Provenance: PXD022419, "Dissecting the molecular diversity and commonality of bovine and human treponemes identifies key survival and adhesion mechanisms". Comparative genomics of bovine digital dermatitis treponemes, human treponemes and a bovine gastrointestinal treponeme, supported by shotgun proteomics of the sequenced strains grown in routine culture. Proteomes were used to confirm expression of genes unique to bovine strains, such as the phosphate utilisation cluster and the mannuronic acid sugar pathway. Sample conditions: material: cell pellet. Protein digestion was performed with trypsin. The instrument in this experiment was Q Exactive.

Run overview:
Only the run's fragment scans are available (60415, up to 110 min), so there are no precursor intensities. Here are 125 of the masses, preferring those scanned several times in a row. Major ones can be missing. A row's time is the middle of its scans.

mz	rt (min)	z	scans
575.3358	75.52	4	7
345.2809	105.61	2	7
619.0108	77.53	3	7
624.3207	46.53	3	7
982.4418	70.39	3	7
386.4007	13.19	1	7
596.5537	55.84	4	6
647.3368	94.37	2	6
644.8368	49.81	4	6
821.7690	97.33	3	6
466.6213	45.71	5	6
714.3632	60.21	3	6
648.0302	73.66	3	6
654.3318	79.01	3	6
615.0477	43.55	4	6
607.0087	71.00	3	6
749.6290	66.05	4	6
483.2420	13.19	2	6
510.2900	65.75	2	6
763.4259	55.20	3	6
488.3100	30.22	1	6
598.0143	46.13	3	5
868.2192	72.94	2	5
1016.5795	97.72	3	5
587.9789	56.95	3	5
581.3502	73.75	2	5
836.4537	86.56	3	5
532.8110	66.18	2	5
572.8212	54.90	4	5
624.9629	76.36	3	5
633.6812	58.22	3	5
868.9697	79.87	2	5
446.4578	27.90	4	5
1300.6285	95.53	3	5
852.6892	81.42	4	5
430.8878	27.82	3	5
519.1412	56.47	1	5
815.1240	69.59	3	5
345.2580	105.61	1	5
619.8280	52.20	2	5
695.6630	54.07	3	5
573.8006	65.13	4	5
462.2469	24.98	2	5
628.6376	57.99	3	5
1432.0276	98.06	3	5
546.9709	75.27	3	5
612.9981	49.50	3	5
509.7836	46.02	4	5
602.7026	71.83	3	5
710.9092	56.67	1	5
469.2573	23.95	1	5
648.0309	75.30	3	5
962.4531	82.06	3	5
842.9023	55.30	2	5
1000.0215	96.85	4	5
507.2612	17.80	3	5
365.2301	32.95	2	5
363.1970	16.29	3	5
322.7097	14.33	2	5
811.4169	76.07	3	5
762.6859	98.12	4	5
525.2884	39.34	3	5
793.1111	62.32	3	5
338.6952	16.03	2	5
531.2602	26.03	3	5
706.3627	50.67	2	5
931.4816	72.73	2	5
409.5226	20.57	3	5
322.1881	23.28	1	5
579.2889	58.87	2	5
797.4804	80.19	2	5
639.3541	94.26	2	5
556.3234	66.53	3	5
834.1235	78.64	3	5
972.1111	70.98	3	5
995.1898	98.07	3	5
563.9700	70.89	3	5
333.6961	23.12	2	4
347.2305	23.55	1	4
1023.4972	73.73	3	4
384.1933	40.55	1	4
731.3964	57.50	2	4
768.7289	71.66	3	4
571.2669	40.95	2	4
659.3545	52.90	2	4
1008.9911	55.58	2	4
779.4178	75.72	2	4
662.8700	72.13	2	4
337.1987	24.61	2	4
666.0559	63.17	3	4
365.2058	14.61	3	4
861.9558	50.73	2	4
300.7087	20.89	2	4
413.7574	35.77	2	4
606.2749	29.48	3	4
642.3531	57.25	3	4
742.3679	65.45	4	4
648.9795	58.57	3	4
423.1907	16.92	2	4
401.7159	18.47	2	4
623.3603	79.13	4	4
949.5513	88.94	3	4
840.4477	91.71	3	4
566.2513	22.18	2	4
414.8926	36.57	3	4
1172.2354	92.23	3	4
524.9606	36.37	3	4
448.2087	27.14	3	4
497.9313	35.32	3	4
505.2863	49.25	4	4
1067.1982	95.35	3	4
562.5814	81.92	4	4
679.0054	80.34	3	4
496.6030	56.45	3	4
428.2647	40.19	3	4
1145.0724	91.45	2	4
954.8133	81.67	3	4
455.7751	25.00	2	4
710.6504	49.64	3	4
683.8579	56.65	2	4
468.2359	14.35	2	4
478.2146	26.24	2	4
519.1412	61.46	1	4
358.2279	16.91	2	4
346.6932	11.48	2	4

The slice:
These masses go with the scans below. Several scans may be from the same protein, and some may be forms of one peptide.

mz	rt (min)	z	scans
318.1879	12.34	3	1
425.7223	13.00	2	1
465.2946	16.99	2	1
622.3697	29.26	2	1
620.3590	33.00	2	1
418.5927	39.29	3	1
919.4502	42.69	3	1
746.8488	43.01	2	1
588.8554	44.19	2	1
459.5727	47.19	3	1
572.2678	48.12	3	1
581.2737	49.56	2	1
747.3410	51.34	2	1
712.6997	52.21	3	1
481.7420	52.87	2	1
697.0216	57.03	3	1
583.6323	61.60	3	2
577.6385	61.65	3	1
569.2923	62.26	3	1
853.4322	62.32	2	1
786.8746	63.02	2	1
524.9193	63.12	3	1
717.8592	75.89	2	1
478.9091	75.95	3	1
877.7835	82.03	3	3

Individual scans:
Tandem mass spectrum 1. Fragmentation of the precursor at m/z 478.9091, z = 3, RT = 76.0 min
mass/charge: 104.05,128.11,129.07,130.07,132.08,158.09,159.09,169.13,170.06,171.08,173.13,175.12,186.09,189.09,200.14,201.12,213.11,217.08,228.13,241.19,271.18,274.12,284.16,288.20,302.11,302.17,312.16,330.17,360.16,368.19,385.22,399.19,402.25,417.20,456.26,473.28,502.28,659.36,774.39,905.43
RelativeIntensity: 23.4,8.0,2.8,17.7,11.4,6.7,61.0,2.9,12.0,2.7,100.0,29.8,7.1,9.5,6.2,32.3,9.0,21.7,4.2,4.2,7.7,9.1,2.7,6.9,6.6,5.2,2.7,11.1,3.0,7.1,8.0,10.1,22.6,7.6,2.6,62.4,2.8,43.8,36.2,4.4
Candidate: SITDLMDWANLR
Confidence: very strong, 99%
Other candidates: none in contention
From: Methionine--tRNA ligase (metG, A0A0B7GWC0, Treponema phagedenis)
Peaks accounted for: immonium M (104.05), y1-NH3 (158.09), immonium W (159.09), a2 (173.13), y1 (175.12), internal AN (186.09), internal TD-CO (189.09), internal NL-CO (200.14), b2 (201.12), internal TD (217.08), internal NL (228.13), y2-NH3 (271.18), internal DW-CO (274.12), b3-H2O (284.16), y2 (288.20), internal DW (302.11), b3 (302.17), internal ITD-H2O (312.16), internal ITD (330.17), internal DLM (360.16), y3-NH3 (385.22), b4-H2O (399.19), y3 (402.25), b4 (417.20), y4-NH3 (456.26), y4 (473.28), y5 (659.36), y6 (774.39), y7 (905.43)

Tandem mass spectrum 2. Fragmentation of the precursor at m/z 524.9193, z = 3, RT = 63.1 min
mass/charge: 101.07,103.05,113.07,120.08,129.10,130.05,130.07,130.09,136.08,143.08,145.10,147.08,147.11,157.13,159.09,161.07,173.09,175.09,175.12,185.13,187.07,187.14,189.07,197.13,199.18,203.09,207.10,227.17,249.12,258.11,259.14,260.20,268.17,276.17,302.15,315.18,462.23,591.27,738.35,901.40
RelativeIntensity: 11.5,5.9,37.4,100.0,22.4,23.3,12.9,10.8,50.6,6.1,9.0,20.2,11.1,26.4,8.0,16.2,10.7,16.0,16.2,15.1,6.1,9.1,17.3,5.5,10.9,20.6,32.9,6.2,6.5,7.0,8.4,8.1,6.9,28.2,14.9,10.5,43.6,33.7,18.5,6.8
Candidate: GMLLAADYFEGETR
Confidence: very strong, 99%
Other candidates: none in contention
From: Methionine--tRNA ligase (metG, A0A0B7GWC0, Treponema phagedenis)
Peaks accounted for: immonium F (120.08), immonium Y (136.08), internal AA (143.08), internal LA-CO (157.13), a2 (161.07), y1 (175.12), internal LA (185.13), internal AD (187.07), b2 (189.07), internal LL-CO (199.18), internal LL (227.17), internal AAD (258.11), y2-NH3 (259.14), y2 (276.17), b3 (302.15), y4 (462.23), y5 (591.27), y6 (738.35), y7 (901.40)

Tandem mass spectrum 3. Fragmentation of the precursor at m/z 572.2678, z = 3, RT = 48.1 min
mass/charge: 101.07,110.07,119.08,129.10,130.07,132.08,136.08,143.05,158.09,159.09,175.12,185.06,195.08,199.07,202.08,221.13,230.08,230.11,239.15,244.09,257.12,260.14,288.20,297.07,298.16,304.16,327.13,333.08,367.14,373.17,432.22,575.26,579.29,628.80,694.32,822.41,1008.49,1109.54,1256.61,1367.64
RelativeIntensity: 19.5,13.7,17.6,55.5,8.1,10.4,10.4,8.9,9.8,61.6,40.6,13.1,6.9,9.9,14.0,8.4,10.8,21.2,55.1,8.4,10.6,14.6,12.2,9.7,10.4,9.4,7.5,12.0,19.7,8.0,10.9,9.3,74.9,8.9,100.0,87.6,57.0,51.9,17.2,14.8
Candidate: NDTQFTWKDFQER
Confidence: very strong, 99%
Other candidates: none in contention
From: Methionine--tRNA ligase (metG, A0A0B7GWC0, Treponema phagedenis)
Peaks accounted for: immonium Q (101.07), y1-NH3 (158.09), immonium W (159.09), y1 (175.12), a2 (202.08), b2 (230.08), internal TQ (230.11), y2 (304.16), y3 (432.22), y4 (579.29), y9++ (628.80), y5 (694.32), y6 (822.41), y7 (1008.49), y8 (1109.54), y9 (1256.61), y10-NH3 (1367.64)

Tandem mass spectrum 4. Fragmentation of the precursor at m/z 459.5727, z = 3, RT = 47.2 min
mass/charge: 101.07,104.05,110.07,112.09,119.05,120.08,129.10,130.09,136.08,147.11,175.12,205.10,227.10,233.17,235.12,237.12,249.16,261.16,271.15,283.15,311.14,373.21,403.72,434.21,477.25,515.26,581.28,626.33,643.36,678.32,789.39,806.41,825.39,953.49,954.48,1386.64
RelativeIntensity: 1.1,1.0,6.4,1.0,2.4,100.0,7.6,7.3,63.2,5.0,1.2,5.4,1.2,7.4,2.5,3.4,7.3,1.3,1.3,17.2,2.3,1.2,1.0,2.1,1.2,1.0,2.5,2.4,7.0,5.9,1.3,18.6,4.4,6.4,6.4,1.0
Candidate: FYLFYNRPEK
Confidence: moderate, 70%
Other candidates: FYIFYNRPEK (very weak, 25%)
I/L variants: identical fragment masses.
From: Methionine--tRNA ligase (metG, A0A0B7GWC0, Treponema phagedenis)
Peaks accounted for (first sequence): immonium R-NH3 (112.09), immonium F (120.08), y1-H2O (129.10), y1-NH3 (130.09), immonium Y (136.08), y1 (147.11), internal PE (227.10), internal LF-CO (233.17), internal LF (261.16), internal NR (271.15), a2 (283.15), b2 (311.14), y3 (373.21), y6++ (403.72), internal YNR (434.21), y7++ (477.25), y5-NH3 (626.33), y5 (643.36), y6-NH3 (789.39), y6 (806.41), y7 (953.49)

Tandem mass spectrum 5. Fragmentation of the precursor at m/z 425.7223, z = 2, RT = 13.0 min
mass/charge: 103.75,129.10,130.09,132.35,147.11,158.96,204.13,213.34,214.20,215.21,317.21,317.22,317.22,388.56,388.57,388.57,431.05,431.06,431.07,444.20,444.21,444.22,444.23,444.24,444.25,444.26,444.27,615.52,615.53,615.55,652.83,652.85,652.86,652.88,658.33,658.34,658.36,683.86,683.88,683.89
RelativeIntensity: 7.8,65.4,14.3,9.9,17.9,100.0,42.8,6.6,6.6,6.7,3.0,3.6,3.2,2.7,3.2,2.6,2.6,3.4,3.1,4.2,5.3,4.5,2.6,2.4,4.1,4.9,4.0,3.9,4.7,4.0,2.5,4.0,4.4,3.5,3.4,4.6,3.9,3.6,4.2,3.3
Candidate: KM[Oxidation]EEIGK
Confidence: strong, 95%
Other candidates: none in contention
From: Elongation factor Ts (tsf, A0A0B7GS02, Treponema phagedenis)
Peaks accounted for: y1-H2O (129.10), y1-NH3 (130.09), y1 (147.11), y2 (204.13), y3 (317.22), y6-CH4SO (658.34)

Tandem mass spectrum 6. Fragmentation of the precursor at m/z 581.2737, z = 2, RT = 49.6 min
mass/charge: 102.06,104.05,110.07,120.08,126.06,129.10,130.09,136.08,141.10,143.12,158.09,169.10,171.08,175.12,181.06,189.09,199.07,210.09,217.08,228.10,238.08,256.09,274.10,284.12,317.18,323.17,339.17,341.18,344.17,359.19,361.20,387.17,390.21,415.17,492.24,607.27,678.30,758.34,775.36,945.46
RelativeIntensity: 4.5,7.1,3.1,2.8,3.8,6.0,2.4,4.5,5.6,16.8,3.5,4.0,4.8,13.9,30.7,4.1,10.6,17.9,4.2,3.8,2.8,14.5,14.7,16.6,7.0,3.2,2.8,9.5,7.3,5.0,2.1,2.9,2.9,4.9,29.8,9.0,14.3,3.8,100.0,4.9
Candidate: ESGIPADMWR
Confidence: very strong, 99%
Other candidates: none in contention
From: Methionine--tRNA ligase (metG, A0A0B7GWC0, Treponema phagedenis)
Peaks accounted for: a1 (102.06), immonium M (104.05), internal PA-CO (141.10), y1-NH3 (158.09), internal PA (169.10), y1 (175.12), a2 (189.09), b2-H2O (199.07), b2 (217.08), b3-H2O (256.09), b3 (274.10), internal PAD (284.12), y2-NH3 (344.17), y2 (361.20), internal PADM (415.17), y3 (492.24), y4 (607.27), y5 (678.30), y6-NH3 (758.34), y6 (775.36), y8 (945.46)

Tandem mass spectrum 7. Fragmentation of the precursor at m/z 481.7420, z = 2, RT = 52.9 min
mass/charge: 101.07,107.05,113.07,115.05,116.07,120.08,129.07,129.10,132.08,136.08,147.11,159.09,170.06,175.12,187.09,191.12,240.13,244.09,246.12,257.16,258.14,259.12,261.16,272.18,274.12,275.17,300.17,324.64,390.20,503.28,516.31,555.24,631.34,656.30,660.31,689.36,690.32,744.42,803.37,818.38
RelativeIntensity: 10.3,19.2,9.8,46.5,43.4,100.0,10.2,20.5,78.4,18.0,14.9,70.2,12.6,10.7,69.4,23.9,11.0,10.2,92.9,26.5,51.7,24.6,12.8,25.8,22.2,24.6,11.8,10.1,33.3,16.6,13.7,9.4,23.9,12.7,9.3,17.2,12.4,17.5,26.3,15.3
Candidate: SWWLDQK
Confidence: very strong, 99%
Other candidates: none in contention
From: Methionine--tRNA ligase (metG, A0A0B7GWC0, Treponema phagedenis)
Peaks accounted for: immonium Q (101.07), y1-H2O (129.10), y1 (147.11), immonium W (159.09), a2 (246.12), y2-H2O (257.16), y2-NH3 (258.14), b2 (274.12), y2 (275.17), y3 (390.20), y4 (503.28), y5 (689.36)

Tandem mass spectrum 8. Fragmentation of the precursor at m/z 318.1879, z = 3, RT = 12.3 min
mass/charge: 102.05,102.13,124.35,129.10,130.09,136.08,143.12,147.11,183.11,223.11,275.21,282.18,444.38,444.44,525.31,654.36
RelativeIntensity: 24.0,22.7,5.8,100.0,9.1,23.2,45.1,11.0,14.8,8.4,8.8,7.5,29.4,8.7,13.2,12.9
Candidate: KAVESYKK
Confidence: strong, 95%
Other candidates: none in contention
From: Methionine--tRNA ligase (metG, A0A0B7GWC0, Treponema phagedenis)
Peaks accounted for: immonium E (102.05), y1-H2O (129.10), y1-NH3 (130.09), immonium Y (136.08), y1 (147.11), b2-NH3 (183.11), y2 (275.21), b3-NH3 (282.18), y4 (525.31), y5 (654.36)

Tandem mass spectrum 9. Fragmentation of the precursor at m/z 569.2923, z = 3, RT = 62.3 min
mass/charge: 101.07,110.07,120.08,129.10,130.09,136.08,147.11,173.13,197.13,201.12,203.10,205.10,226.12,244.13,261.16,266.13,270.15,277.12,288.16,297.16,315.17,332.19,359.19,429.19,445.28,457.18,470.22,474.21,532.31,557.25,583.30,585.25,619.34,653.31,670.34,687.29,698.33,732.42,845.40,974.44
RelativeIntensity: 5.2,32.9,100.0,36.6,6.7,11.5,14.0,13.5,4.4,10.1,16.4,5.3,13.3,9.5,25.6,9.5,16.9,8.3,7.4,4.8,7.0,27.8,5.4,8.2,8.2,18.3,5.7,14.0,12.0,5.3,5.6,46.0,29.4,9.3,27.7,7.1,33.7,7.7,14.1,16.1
Candidate: DGFHQIFELSSIANK
Confidence: very strong, 99%
Other candidates: none in contention
From: Methionine--tRNA ligase (metG, A0A0B7GWC0, Treponema phagedenis)
Peaks accounted for: immonium Q (101.07), immonium H (110.07), immonium F (120.08), y1-H2O (129.10), y1-NH3 (130.09), y1 (147.11), internal LS-CO (173.13), internal LS (201.12), y2-NH3 (244.13), y2 (261.16), internal HQ (266.13), internal LSS-H2O (270.15), internal FE (277.12), internal LSS (288.16), y3-NH3 (315.17), y3 (332.19), internal SSIA (359.19), a4 (429.19), y4 (445.28), b4 (457.18), internal GFHQ (470.22), y5 (532.31), a5 (557.25), b5 (585.25), y6 (619.34), a6 (670.34), b6 (698.33), y7 (732.42), b7 (845.40), b8 (974.44)

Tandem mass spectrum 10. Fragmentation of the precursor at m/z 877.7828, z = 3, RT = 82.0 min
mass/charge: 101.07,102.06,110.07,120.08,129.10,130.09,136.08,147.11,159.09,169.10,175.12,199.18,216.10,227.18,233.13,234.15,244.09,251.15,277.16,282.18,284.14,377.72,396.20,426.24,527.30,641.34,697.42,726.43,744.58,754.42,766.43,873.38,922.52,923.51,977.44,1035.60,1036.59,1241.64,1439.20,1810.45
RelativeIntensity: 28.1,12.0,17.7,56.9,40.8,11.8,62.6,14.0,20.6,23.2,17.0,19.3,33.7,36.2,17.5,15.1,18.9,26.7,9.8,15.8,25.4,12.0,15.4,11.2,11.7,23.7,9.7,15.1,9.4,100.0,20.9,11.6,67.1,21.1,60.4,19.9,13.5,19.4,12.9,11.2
Candidate: HLYINLPAIISQYQPWMEEASK
Confidence: strong, 90%
Other candidates: none in contention
From: Methionine--tRNA ligase (metG, A0A0B7GWC0, Treponema phagedenis)
Peaks accounted for: immonium Q (101.07), immonium E (102.06), immonium H (110.07), y1-H2O (129.10), y1-NH3 (130.09), immonium Y (136.08), y1 (147.11), immonium W (159.09), internal PA (169.10), internal II-CO (199.18), internal SQ (216.10), internal II (227.18), y2 (234.15), b2 (251.15), internal LY (277.16), internal LPA (282.18), internal PW (284.14), b6++ (377.72), b3-H2O (396.20), b7++ (426.24), b4 (527.30), b5 (641.34), a6 (726.43), b6 (754.42), b8 (922.52), y8 (977.44), b9 (1035.60)

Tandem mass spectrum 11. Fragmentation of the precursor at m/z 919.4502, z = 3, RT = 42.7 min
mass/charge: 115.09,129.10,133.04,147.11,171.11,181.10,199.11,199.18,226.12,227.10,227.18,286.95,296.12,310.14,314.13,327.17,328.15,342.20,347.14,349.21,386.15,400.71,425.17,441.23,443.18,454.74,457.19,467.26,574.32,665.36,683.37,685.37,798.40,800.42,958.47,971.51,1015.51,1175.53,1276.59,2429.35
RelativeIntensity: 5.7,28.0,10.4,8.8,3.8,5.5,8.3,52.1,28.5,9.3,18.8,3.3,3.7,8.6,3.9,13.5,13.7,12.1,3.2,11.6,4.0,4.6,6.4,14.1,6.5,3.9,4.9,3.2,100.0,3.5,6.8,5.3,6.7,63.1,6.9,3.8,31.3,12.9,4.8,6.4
Candidate: LLDPTELKNPQC[Carbamidomethyl]ATC[Carbamidomethyl]GGTPEPQTTK
Confidence: strong, 90%
Other candidates: none in contention
From: Methionine--tRNA ligase (metG, A0A0B7GWC0, Treponema phagedenis)
Peaks accounted for: y1-H2O (129.10), immonium C(cam) (133.04), y1 (147.11), internal PT-CO (171.11), internal PT-H2O (181.10), internal PT (199.11), a2 (199.18), internal PQ (226.12), internal PE (227.10), b2 (227.18), internal DPT-H2O (296.12), internal PTE-H2O (310.14), internal DPT (314.13), internal PQT (327.17), internal PTE (328.15), b3 (342.20), y3 (349.21), internal PQC[Carbamidomethyl] (386.15), y7++ (400.71), internal PTEL (441.23), internal DPTE (443.18), internal PQC[Carbamidomethyl]A (457.19), y5 (574.32), internal PTELKN (683.37), y7 (800.42), y9 (958.47), y10 (1015.51), y11 (1175.53), y12 (1276.59)

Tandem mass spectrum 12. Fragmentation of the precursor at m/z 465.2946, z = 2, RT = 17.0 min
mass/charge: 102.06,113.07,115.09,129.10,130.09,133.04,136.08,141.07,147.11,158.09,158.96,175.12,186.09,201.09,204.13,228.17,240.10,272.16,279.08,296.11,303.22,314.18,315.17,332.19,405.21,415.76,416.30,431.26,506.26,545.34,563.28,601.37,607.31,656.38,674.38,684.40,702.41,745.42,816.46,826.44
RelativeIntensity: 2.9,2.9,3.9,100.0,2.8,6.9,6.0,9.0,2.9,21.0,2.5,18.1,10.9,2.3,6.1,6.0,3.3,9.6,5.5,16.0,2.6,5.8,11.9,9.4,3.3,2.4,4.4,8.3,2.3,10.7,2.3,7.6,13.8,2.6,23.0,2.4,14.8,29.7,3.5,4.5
Candidate: VKTGIVQGK
Confidence: very strong, 99%
Other candidates: none in contention
From: Elongation factor Ts (tsf, A0A0B7GS02, Treponema phagedenis)
Peaks accounted for: y1-H2O (129.10), y1-NH3 (130.09), y1 (147.11), y2 (204.13), b2 (228.17), y3-H2O (314.18), y3-NH3 (315.17), y3 (332.19), y8++ (415.76), y4 (431.26), y6 (601.37), y7-H2O (684.40), y7 (702.41)
Looks chimeric with: NAAEELKR/2 at m/z 465.76, with y1 (175.12), b2 (186.09), y2 (303.22), y3 (416.30), y4 (545.34), y5 (674.38), y6 (745.42), y7 (816.46)

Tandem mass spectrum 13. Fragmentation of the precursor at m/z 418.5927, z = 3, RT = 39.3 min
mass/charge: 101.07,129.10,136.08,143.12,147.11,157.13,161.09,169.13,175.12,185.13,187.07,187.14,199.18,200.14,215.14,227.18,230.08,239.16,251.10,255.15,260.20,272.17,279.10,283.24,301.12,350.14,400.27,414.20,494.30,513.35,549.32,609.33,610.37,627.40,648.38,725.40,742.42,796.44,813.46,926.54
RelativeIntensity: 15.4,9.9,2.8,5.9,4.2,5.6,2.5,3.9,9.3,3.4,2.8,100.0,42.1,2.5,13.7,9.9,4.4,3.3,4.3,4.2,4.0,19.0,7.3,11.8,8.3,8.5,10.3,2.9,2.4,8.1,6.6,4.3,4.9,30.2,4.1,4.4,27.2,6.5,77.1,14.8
Candidate: TIIIADNLKPR
Confidence: very strong, 99%
Other candidates: none in contention
From: Methionine--tRNA ligase (metG, A0A0B7GWC0, Treponema phagedenis)
Peaks accounted for: internal IA-CO (157.13), y1 (175.12), internal IA (185.13), internal AD (187.07), a2 (187.14), internal II-CO (199.18), b2 (215.14), internal II (227.18), internal DN (230.08), y2-NH3 (255.15), y2 (272.17), internal ADN (301.12), y3 (400.27), internal IADN (414.20), y4 (513.35), y5-NH3 (610.37), y5 (627.40), y6-NH3 (725.40), y6 (742.42), y7-NH3 (796.44), y7 (813.46), y8 (926.54)

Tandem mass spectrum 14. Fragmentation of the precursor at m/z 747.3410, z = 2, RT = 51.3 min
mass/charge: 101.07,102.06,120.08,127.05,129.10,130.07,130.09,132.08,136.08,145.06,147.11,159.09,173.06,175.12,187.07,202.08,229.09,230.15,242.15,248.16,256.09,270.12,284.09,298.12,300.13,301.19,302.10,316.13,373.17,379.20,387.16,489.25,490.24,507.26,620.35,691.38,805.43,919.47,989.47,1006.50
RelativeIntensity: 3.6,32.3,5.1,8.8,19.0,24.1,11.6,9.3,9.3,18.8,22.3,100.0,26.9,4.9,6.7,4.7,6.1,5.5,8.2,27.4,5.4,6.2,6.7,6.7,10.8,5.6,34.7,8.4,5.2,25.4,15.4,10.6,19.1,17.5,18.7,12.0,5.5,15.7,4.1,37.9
Candidate: N[Deamidated]GEWSNNALQMTK
Confidence: very strong, 98%
Other candidates: none in contention
From: Methionine--tRNA ligase (metG, A0A0B7GWC0, Treponema phagedenis)
Peaks accounted for: immonium Q (101.07), immonium E (102.06), y1-H2O (129.10), y1-NH3 (130.09), a2 (145.06), y1 (147.11), immonium W (159.09), b2 (173.06), internal GE (187.07), internal SN (202.08), internal NN (229.09), y2-H2O (230.15), internal LQ (242.15), y2 (248.16), b3-H2O (284.09), internal EW-H2O (298.12), internal NNA (300.13), b3 (302.10), internal EW (316.13), y3 (379.20), internal SNNA (387.16), y4-H2O (489.25), y4-NH3 (490.24), y4 (507.26), y5 (620.35), y6 (691.38), y7 (805.43), y8 (919.47), y9-NH3 (989.47), y9 (1006.50)

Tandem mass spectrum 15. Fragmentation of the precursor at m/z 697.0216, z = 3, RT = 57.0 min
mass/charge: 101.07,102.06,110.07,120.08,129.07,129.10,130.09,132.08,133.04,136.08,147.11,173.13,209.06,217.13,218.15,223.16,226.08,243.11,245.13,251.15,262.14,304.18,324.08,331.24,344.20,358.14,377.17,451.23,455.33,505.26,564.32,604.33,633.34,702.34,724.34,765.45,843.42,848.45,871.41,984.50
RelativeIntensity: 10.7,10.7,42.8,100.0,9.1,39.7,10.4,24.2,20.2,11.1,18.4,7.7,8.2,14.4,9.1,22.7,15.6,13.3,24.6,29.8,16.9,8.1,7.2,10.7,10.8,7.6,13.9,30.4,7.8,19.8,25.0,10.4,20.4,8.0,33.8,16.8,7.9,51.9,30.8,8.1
Candidate: HLAEIC[Carbamidomethyl]FLEQPFVKDDK
Confidence: very strong, 99%
Other candidates: none in contention
From: Elongation factor Ts (tsf, A0A0B7GS02, Treponema phagedenis)
Peaks accounted for: immonium E (102.06), immonium H (110.07), immonium F (120.08), y1-H2O (129.10), y1-NH3 (130.09), immonium C(cam) (133.04), y1 (147.11), internal PF-CO (217.13), a2 (223.16), internal PF (245.13), b2 (251.15), y2 (262.14), b3-H2O (304.18), internal PFV (344.20), y3 (377.17), b4 (451.23), y4 (505.26), b5 (564.32), y5 (604.33), b6 (724.34), a7 (843.42), y7 (848.45), b7 (871.41), b8 (984.50)

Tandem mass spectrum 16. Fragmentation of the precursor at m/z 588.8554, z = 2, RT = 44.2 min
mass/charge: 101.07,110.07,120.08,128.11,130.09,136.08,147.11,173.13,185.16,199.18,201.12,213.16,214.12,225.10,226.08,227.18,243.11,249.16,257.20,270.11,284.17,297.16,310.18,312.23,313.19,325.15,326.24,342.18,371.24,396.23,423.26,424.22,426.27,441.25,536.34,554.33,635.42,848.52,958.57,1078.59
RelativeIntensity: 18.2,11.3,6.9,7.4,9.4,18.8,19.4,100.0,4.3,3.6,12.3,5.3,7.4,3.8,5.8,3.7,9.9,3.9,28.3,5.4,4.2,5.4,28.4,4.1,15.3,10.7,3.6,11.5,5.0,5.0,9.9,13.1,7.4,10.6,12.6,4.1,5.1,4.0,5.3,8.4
Candidate: TVQNVVIIYK
Confidence: very strong, 99%
Other candidates: none in contention
From: Methionine--tRNA ligase (metG, A0A0B7GWC0, Treponema phagedenis)
Peaks accounted for: y1-NH3 (130.09), immonium Y (136.08), y1 (147.11), a2 (173.13), internal VI-CO (185.16), internal II-CO (199.18), b2 (201.12), internal VI (213.16), internal NV (214.12), internal II (227.18), internal QN (243.11), y2 (310.18), internal VVI (312.23), internal NVV (313.19), internal VII (326.24), internal VQN (342.18), y3 (423.26), internal NVVI (426.27), internal VQNV (441.25), y4 (536.34), y5 (635.42), y7 (848.52)

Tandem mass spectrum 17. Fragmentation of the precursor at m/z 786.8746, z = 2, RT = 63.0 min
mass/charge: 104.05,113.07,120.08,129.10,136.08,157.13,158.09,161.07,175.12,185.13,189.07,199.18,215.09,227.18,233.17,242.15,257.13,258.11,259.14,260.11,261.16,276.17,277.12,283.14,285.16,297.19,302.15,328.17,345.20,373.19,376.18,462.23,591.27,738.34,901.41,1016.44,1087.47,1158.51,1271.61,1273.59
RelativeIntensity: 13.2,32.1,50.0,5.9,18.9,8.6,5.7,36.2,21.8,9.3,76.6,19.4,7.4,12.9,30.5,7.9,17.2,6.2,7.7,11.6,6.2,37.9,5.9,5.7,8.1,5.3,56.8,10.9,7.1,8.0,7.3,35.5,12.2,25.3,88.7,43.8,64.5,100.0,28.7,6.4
The same neutral mass as scan 2, in a different charge state and at about the same time. Shared peaks include scan 2's b2, b3, y1, y2, y4, y5, y6 and y7.
Candidate: GMLLAADYFEGETR
Confidence: very strong, 99%
Other candidates: none in contention
From: Methionine--tRNA ligase (metG, A0A0B7GWC0, Treponema phagedenis)
Peaks accounted for: immonium M (104.05), immonium F (120.08), immonium Y (136.08), internal LA-CO (157.13), y1-NH3 (158.09), a2 (161.07), y1 (175.12), internal LA (185.13), b2 (189.07), internal LL-CO (199.18), internal LL (227.18), internal AAD (258.11), y2-NH3 (259.14), y2 (276.17), internal FE (277.12), b3 (302.15), y4 (462.23), y5 (591.27), y6 (738.34), y7 (901.41), y8 (1016.44), y9 (1087.47), y10 (1158.51), y11 (1271.61)

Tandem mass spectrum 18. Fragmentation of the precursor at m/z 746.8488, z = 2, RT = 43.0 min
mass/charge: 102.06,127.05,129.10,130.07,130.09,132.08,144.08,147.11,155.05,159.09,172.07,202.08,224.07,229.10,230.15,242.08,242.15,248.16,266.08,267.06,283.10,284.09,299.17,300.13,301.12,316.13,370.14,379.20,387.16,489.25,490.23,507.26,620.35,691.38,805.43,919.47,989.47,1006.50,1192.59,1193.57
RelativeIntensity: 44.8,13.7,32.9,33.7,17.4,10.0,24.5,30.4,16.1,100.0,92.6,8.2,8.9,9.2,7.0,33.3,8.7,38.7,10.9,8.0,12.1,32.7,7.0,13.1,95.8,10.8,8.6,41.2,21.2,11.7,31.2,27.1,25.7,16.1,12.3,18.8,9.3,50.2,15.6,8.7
Compared with scan 14, the neutral mass is about 0.98 Da lighter. Recurring here: scan 14's y2, y3, y4, y5, y6, y7, y8 and y9. Moved by the same mass: that scan's b2 to 172.07, b3 to 301.12.
Candidate: NGEWSNNALQMTK
Confidence: very strong, 99%
Other candidates: none in contention
From: Methionine--tRNA ligase (metG, A0A0B7GWC0, Treponema phagedenis)
Peaks accounted for: immonium E (102.06), y1-H2O (129.10), y1-NH3 (130.09), a2 (144.08), y1 (147.11), b2-NH3 (155.05), immonium W (159.09), b2 (172.07), internal SN (202.08), internal NN (229.10), y2-H2O (230.15), internal LQ (242.15), y2 (248.16), b3-H2O (283.10), b3-NH3 (284.09), internal NAL (299.17), internal NNA (300.13), b3 (301.12), internal EW (316.13), y3 (379.20), internal SNNA (387.16), y4-H2O (489.25), y4-NH3 (490.23), y4 (507.26), y5 (620.35), y6 (691.38), y7 (805.43), y8 (919.47), y9-NH3 (989.47), y9 (1006.50)

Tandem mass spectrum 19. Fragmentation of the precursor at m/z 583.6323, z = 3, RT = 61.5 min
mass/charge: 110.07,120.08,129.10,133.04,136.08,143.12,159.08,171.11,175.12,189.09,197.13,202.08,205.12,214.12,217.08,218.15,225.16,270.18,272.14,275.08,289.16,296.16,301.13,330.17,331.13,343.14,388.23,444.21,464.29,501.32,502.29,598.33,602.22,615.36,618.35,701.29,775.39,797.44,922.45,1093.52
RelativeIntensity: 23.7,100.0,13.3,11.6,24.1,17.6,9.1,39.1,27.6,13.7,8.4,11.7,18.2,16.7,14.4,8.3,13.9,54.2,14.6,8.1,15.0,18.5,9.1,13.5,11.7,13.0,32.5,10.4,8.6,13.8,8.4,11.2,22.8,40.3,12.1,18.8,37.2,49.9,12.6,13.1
Candidate: VNSELIGNFC[Carbamidomethyl]NLVNR
Confidence: very strong, 99%
Other candidates: none in contention
From: Methionine--tRNA ligase (metG, A0A0B7GWC0, Treponema phagedenis)
Peaks accounted for: immonium F (120.08), immonium C(cam) (133.04), internal IG-CO (143.12), internal IG (171.11), y1 (175.12), internal SE-CO (189.09), internal NS (202.08), b2 (214.12), internal SE (217.08), y2-NH3 (272.14), internal C[Carbamidomethyl]N (275.08), y2 (289.16), internal SEL (330.17), internal NSE (331.13), y3 (388.23), internal NSEL (444.21), y4 (501.32), y5-NH3 (598.33), y5 (615.36), y6 (775.39), y7 (922.45), y9 (1093.52)

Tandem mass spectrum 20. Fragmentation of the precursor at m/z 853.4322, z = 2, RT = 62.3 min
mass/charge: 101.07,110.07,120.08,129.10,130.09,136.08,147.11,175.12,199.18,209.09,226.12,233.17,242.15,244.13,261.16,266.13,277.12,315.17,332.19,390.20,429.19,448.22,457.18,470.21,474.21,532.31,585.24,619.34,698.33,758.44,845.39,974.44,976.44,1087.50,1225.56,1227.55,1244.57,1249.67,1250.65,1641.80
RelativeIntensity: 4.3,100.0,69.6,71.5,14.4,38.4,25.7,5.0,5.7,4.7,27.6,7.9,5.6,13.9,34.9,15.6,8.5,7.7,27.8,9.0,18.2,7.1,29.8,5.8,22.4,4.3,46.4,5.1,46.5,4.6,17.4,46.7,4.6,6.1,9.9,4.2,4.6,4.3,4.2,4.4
The same neutral mass as scan 9, at another charge and at about the same time. Shared peaks include that scan's b6, b7, b8, y1, y2, y3, y5 and y6.
Candidate: DGFHQIFELSSIANK
Confidence: very strong, 99%
Other candidates: none in contention
From: Methionine--tRNA ligase (metG, A0A0B7GWC0, Treponema phagedenis)
Peaks accounted for: immonium Q (101.07), immonium H (110.07), immonium F (120.08), y1-H2O (129.10), y1-NH3 (130.09), y1 (147.11), internal QI (242.15), y2-NH3 (244.13), y2 (261.16), internal HQ (266.13), internal FE (277.12), y3-NH3 (315.17), y3 (332.19), internal IFE (390.20), a4 (429.19), b4 (457.18), internal GFHQ (470.21), y5 (532.31), b5 (585.24), y6 (619.34), b6 (698.33), b7 (845.39), b8 (974.44), b11-NH3 (1244.57), y11 (1249.67)

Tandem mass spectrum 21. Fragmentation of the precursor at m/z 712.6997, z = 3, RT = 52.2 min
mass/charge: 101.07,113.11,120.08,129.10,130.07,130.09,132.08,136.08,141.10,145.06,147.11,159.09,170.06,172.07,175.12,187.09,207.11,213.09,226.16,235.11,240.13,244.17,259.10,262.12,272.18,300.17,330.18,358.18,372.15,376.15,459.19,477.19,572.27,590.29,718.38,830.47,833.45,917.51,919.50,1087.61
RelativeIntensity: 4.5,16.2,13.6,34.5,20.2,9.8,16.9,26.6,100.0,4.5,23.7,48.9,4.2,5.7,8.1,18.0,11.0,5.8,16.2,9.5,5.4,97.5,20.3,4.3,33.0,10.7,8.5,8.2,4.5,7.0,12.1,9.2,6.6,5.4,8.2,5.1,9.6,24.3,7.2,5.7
Candidate: IWSGNVFNEQKPDYTIPK
Confidence: weak, 60%
Other candidates: none in contention
From: Methionine--tRNA ligase (metG, A0A0B7GWC0, Treponema phagedenis), if the peptide is right
Peaks accounted for: immonium Q (101.07), immonium F (120.08), y1-H2O (129.10), y1-NH3 (130.09), immonium Y (136.08), internal SG (145.06), y1 (147.11), immonium W (159.09), internal GN (172.07), internal PD (213.09), y2-H2O (226.16), y2 (244.17), internal SGN (259.10), internal FN (262.12), a2 (272.18), b2 (300.17), internal NEQ (372.15), internal PDY (376.15), internal PDYT (477.19), internal PDYTI (590.29), y6-H2O (718.38), y7 (833.45)

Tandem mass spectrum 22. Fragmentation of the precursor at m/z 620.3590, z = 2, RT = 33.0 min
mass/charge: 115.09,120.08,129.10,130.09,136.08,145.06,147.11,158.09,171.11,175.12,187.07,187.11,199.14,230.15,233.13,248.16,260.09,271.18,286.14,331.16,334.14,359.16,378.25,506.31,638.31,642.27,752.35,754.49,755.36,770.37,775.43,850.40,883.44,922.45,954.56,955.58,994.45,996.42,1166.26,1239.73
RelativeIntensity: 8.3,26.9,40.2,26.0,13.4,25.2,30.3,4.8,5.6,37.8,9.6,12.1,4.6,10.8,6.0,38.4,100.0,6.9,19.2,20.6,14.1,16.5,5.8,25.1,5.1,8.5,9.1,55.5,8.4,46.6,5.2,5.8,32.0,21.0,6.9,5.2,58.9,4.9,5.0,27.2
Candidate: ADVAEPIKQLR
Confidence: strong, 90%
Other candidates: none in contention
From: Methionine--tRNA ligase (metG, A0A0B7GWC0, Treponema phagedenis)
Peaks accounted for: y1-NH3 (158.09), y1 (175.12), b2 (187.07), y2-NH3 (271.18), b3 (286.14), y6 (754.49)

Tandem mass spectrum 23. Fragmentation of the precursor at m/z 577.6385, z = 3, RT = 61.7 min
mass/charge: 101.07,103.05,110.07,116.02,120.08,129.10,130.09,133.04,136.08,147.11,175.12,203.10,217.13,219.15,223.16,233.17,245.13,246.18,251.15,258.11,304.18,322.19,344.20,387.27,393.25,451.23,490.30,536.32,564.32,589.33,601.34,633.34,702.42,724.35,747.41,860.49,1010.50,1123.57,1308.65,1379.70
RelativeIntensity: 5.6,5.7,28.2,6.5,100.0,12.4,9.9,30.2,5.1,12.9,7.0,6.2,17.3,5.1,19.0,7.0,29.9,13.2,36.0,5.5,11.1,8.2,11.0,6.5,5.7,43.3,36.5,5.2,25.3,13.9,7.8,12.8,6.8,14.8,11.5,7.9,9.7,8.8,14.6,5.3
Against scan 15, the neutral mass is about 358.15 Da lighter. Shared peaks include that scan's b2, b4, b5, b6 and y1. Moved by the same mass: scan 15's y5 to 246.18 (y2 here), y7 to 490.30 (y4 here).
Candidate: HLAEIC[Carbamidomethyl]FLEQPFVK
Confidence: very strong, 99%
Other candidates: none in contention
From: Elongation factor Ts (tsf, A0A0B7GS02, Treponema phagedenis)
Peaks accounted for: immonium Q (101.07), immonium H (110.07), immonium F (120.08), y1-H2O (129.10), y1-NH3 (130.09), immonium C(cam) (133.04), y1 (147.11), internal PF-CO (217.13), a2 (223.16), internal PF (245.13), y2 (246.18), b2 (251.15), internal EQ (258.11), b3-H2O (304.18), b3 (322.19), internal PFV (344.20), y3 (393.25), b4 (451.23), y4 (490.30), a5 (536.32), b5 (564.32), y5-NH3 (601.34), b6 (724.35), y6 (747.41), y7 (860.49)
Looks chimeric with: IGAQHHTAHGLANALLISDVIR/4 at m/z 577.58, with y1 (175.12), y3 (387.27), y5 (589.33), y6 (702.42), b11 (1123.57), b13 (1308.65), b14 (1379.70)

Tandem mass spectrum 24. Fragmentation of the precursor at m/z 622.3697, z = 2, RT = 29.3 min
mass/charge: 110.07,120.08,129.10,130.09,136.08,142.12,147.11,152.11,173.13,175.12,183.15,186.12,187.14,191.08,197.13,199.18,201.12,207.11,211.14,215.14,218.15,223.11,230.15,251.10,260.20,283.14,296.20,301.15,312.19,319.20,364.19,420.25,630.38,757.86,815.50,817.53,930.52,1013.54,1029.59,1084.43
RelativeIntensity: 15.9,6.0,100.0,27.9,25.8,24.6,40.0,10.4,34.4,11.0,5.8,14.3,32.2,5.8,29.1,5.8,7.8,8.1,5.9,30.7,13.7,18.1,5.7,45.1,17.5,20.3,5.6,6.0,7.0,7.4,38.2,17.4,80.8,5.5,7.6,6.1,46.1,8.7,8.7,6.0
Candidate: LTVDGKPITTAK
Confidence: very strong, 99%
Other candidates: none in contention
From: Methionine--tRNA ligase (metG, A0A0B7GWC0, Treponema phagedenis)
Peaks accounted for: y1-H2O (129.10), y1-NH3 (130.09), y1 (147.11), internal PI-CO (183.15), internal GK (186.12), a2 (187.14), b2-H2O (197.13), y2-NH3 (201.12), internal PI (211.14), b2 (215.14), y2 (218.15), b3-H2O (296.20), internal DGK (301.15), internal PIT (312.19), y3 (319.20), y4 (420.25), y6 (630.38), y8 (815.50), y9 (930.52), y10 (1029.59)

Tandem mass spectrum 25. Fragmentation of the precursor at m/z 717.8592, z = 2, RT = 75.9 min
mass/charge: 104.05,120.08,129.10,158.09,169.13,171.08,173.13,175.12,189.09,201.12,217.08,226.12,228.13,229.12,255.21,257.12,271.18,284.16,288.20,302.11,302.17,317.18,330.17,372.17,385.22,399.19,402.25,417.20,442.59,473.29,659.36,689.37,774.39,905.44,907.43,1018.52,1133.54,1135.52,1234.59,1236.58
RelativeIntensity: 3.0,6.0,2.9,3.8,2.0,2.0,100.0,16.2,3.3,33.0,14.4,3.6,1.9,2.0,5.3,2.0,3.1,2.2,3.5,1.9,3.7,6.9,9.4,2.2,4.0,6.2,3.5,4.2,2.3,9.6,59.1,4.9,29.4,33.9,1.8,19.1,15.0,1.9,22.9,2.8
Same neutral mass as scan 1, at another charge and at about the same time. The peaks in common include scan 1's b4, y1, y2, y3, y4, y5, y6 and y7.
Candidate: SITDLMDWANLR
Confidence: very strong, 99%
Other candidates: none in contention
From: Methionine--tRNA ligase (metG, A0A0B7GWC0, Treponema phagedenis)
Peaks accounted for: immonium M (104.05), y1-NH3 (158.09), a2 (173.13), y1 (175.12), internal TD-CO (189.09), b2 (201.12), internal TD (217.08), internal NL (228.13), internal DL (229.12), y2-NH3 (271.18), b3-H2O (284.16), y2 (288.20), internal DW (302.11), b3 (302.17), internal ITD (330.17), internal WAN (372.17), y3-NH3 (385.22), b4-H2O (399.19), y3 (402.25), b4 (417.20), y4 (473.29), y5 (659.36), y6 (774.39), y7 (905.44), y8 (1018.52), y9 (1133.54), y10 (1234.59)

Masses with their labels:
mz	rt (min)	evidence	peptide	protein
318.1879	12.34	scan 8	KAVESYKK	metG
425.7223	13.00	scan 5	KM[Oxidation]EEIGK	tsf
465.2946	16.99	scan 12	VKTGIVQGK	tsf
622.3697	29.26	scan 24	LTVDGKPITTAK	metG
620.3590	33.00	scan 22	ADVAEPIKQLR	metG
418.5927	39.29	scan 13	TIIIADNLKPR	metG
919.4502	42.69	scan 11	LLDPTELKNPQC[Carbamidomethyl]ATC[Carbamidomethyl]GGTPEPQTTK	metG
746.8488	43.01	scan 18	NGEWSNNALQMTK	metG
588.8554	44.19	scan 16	TVQNVVIIYK	metG
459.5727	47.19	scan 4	FYLFYNRPEK (I or L uncertain)	metG
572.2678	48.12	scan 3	NDTQFTWKDFQER	metG
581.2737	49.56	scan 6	ESGIPADMWR	metG
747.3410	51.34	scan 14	N[Deamidated]GEWSNNALQMTK	metG
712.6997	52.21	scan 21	IWSGNVFNEQKPDYTIPK (uncertain)	metG, if the peptide is right
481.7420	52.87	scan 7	SWWLDQK	metG
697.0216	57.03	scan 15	HLAEIC[Carbamidomethyl]FLEQPFVKDDK	tsf
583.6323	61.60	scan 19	VNSELIGNFC[Carbamidomethyl]NLVNR	metG
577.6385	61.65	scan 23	HLAEIC[Carbamidomethyl]FLEQPFVK	tsf
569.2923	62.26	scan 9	DGFHQIFELSSIANK	metG
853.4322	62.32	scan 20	DGFHQIFELSSIANK	metG
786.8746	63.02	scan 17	GMLLAADYFEGETR	metG
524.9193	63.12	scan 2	GMLLAADYFEGETR	metG
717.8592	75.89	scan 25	SITDLMDWANLR	metG
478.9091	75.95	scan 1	SITDLMDWANLR	metG
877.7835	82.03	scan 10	HLYINLPAIISQYQPWMEEASK	metG

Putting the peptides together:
- Scans 1, 2, 3, 4, 6, 7, 8, 9, 10, 11, 13, 14, 16, 17, 18, 19, 20, 22, 24 and 25: 16 peptides of Methionine--tRNA ligase (metG, A0A0B7GWC0, Treponema phagedenis). These scans cover residues 161-220, 279-285, 350-397, 421-466, 554-563, 659-669, 678-691 and 756-767 of its 774 residues. Scan 21 may belong here too.
- Scans 5, 12, 15 and 23: 4 peptides of Elongation factor Ts (tsf, A0A0B7GS02, Treponema phagedenis). These scans cover residues 220-228, 232-248 and 254-260 of its 279 residues.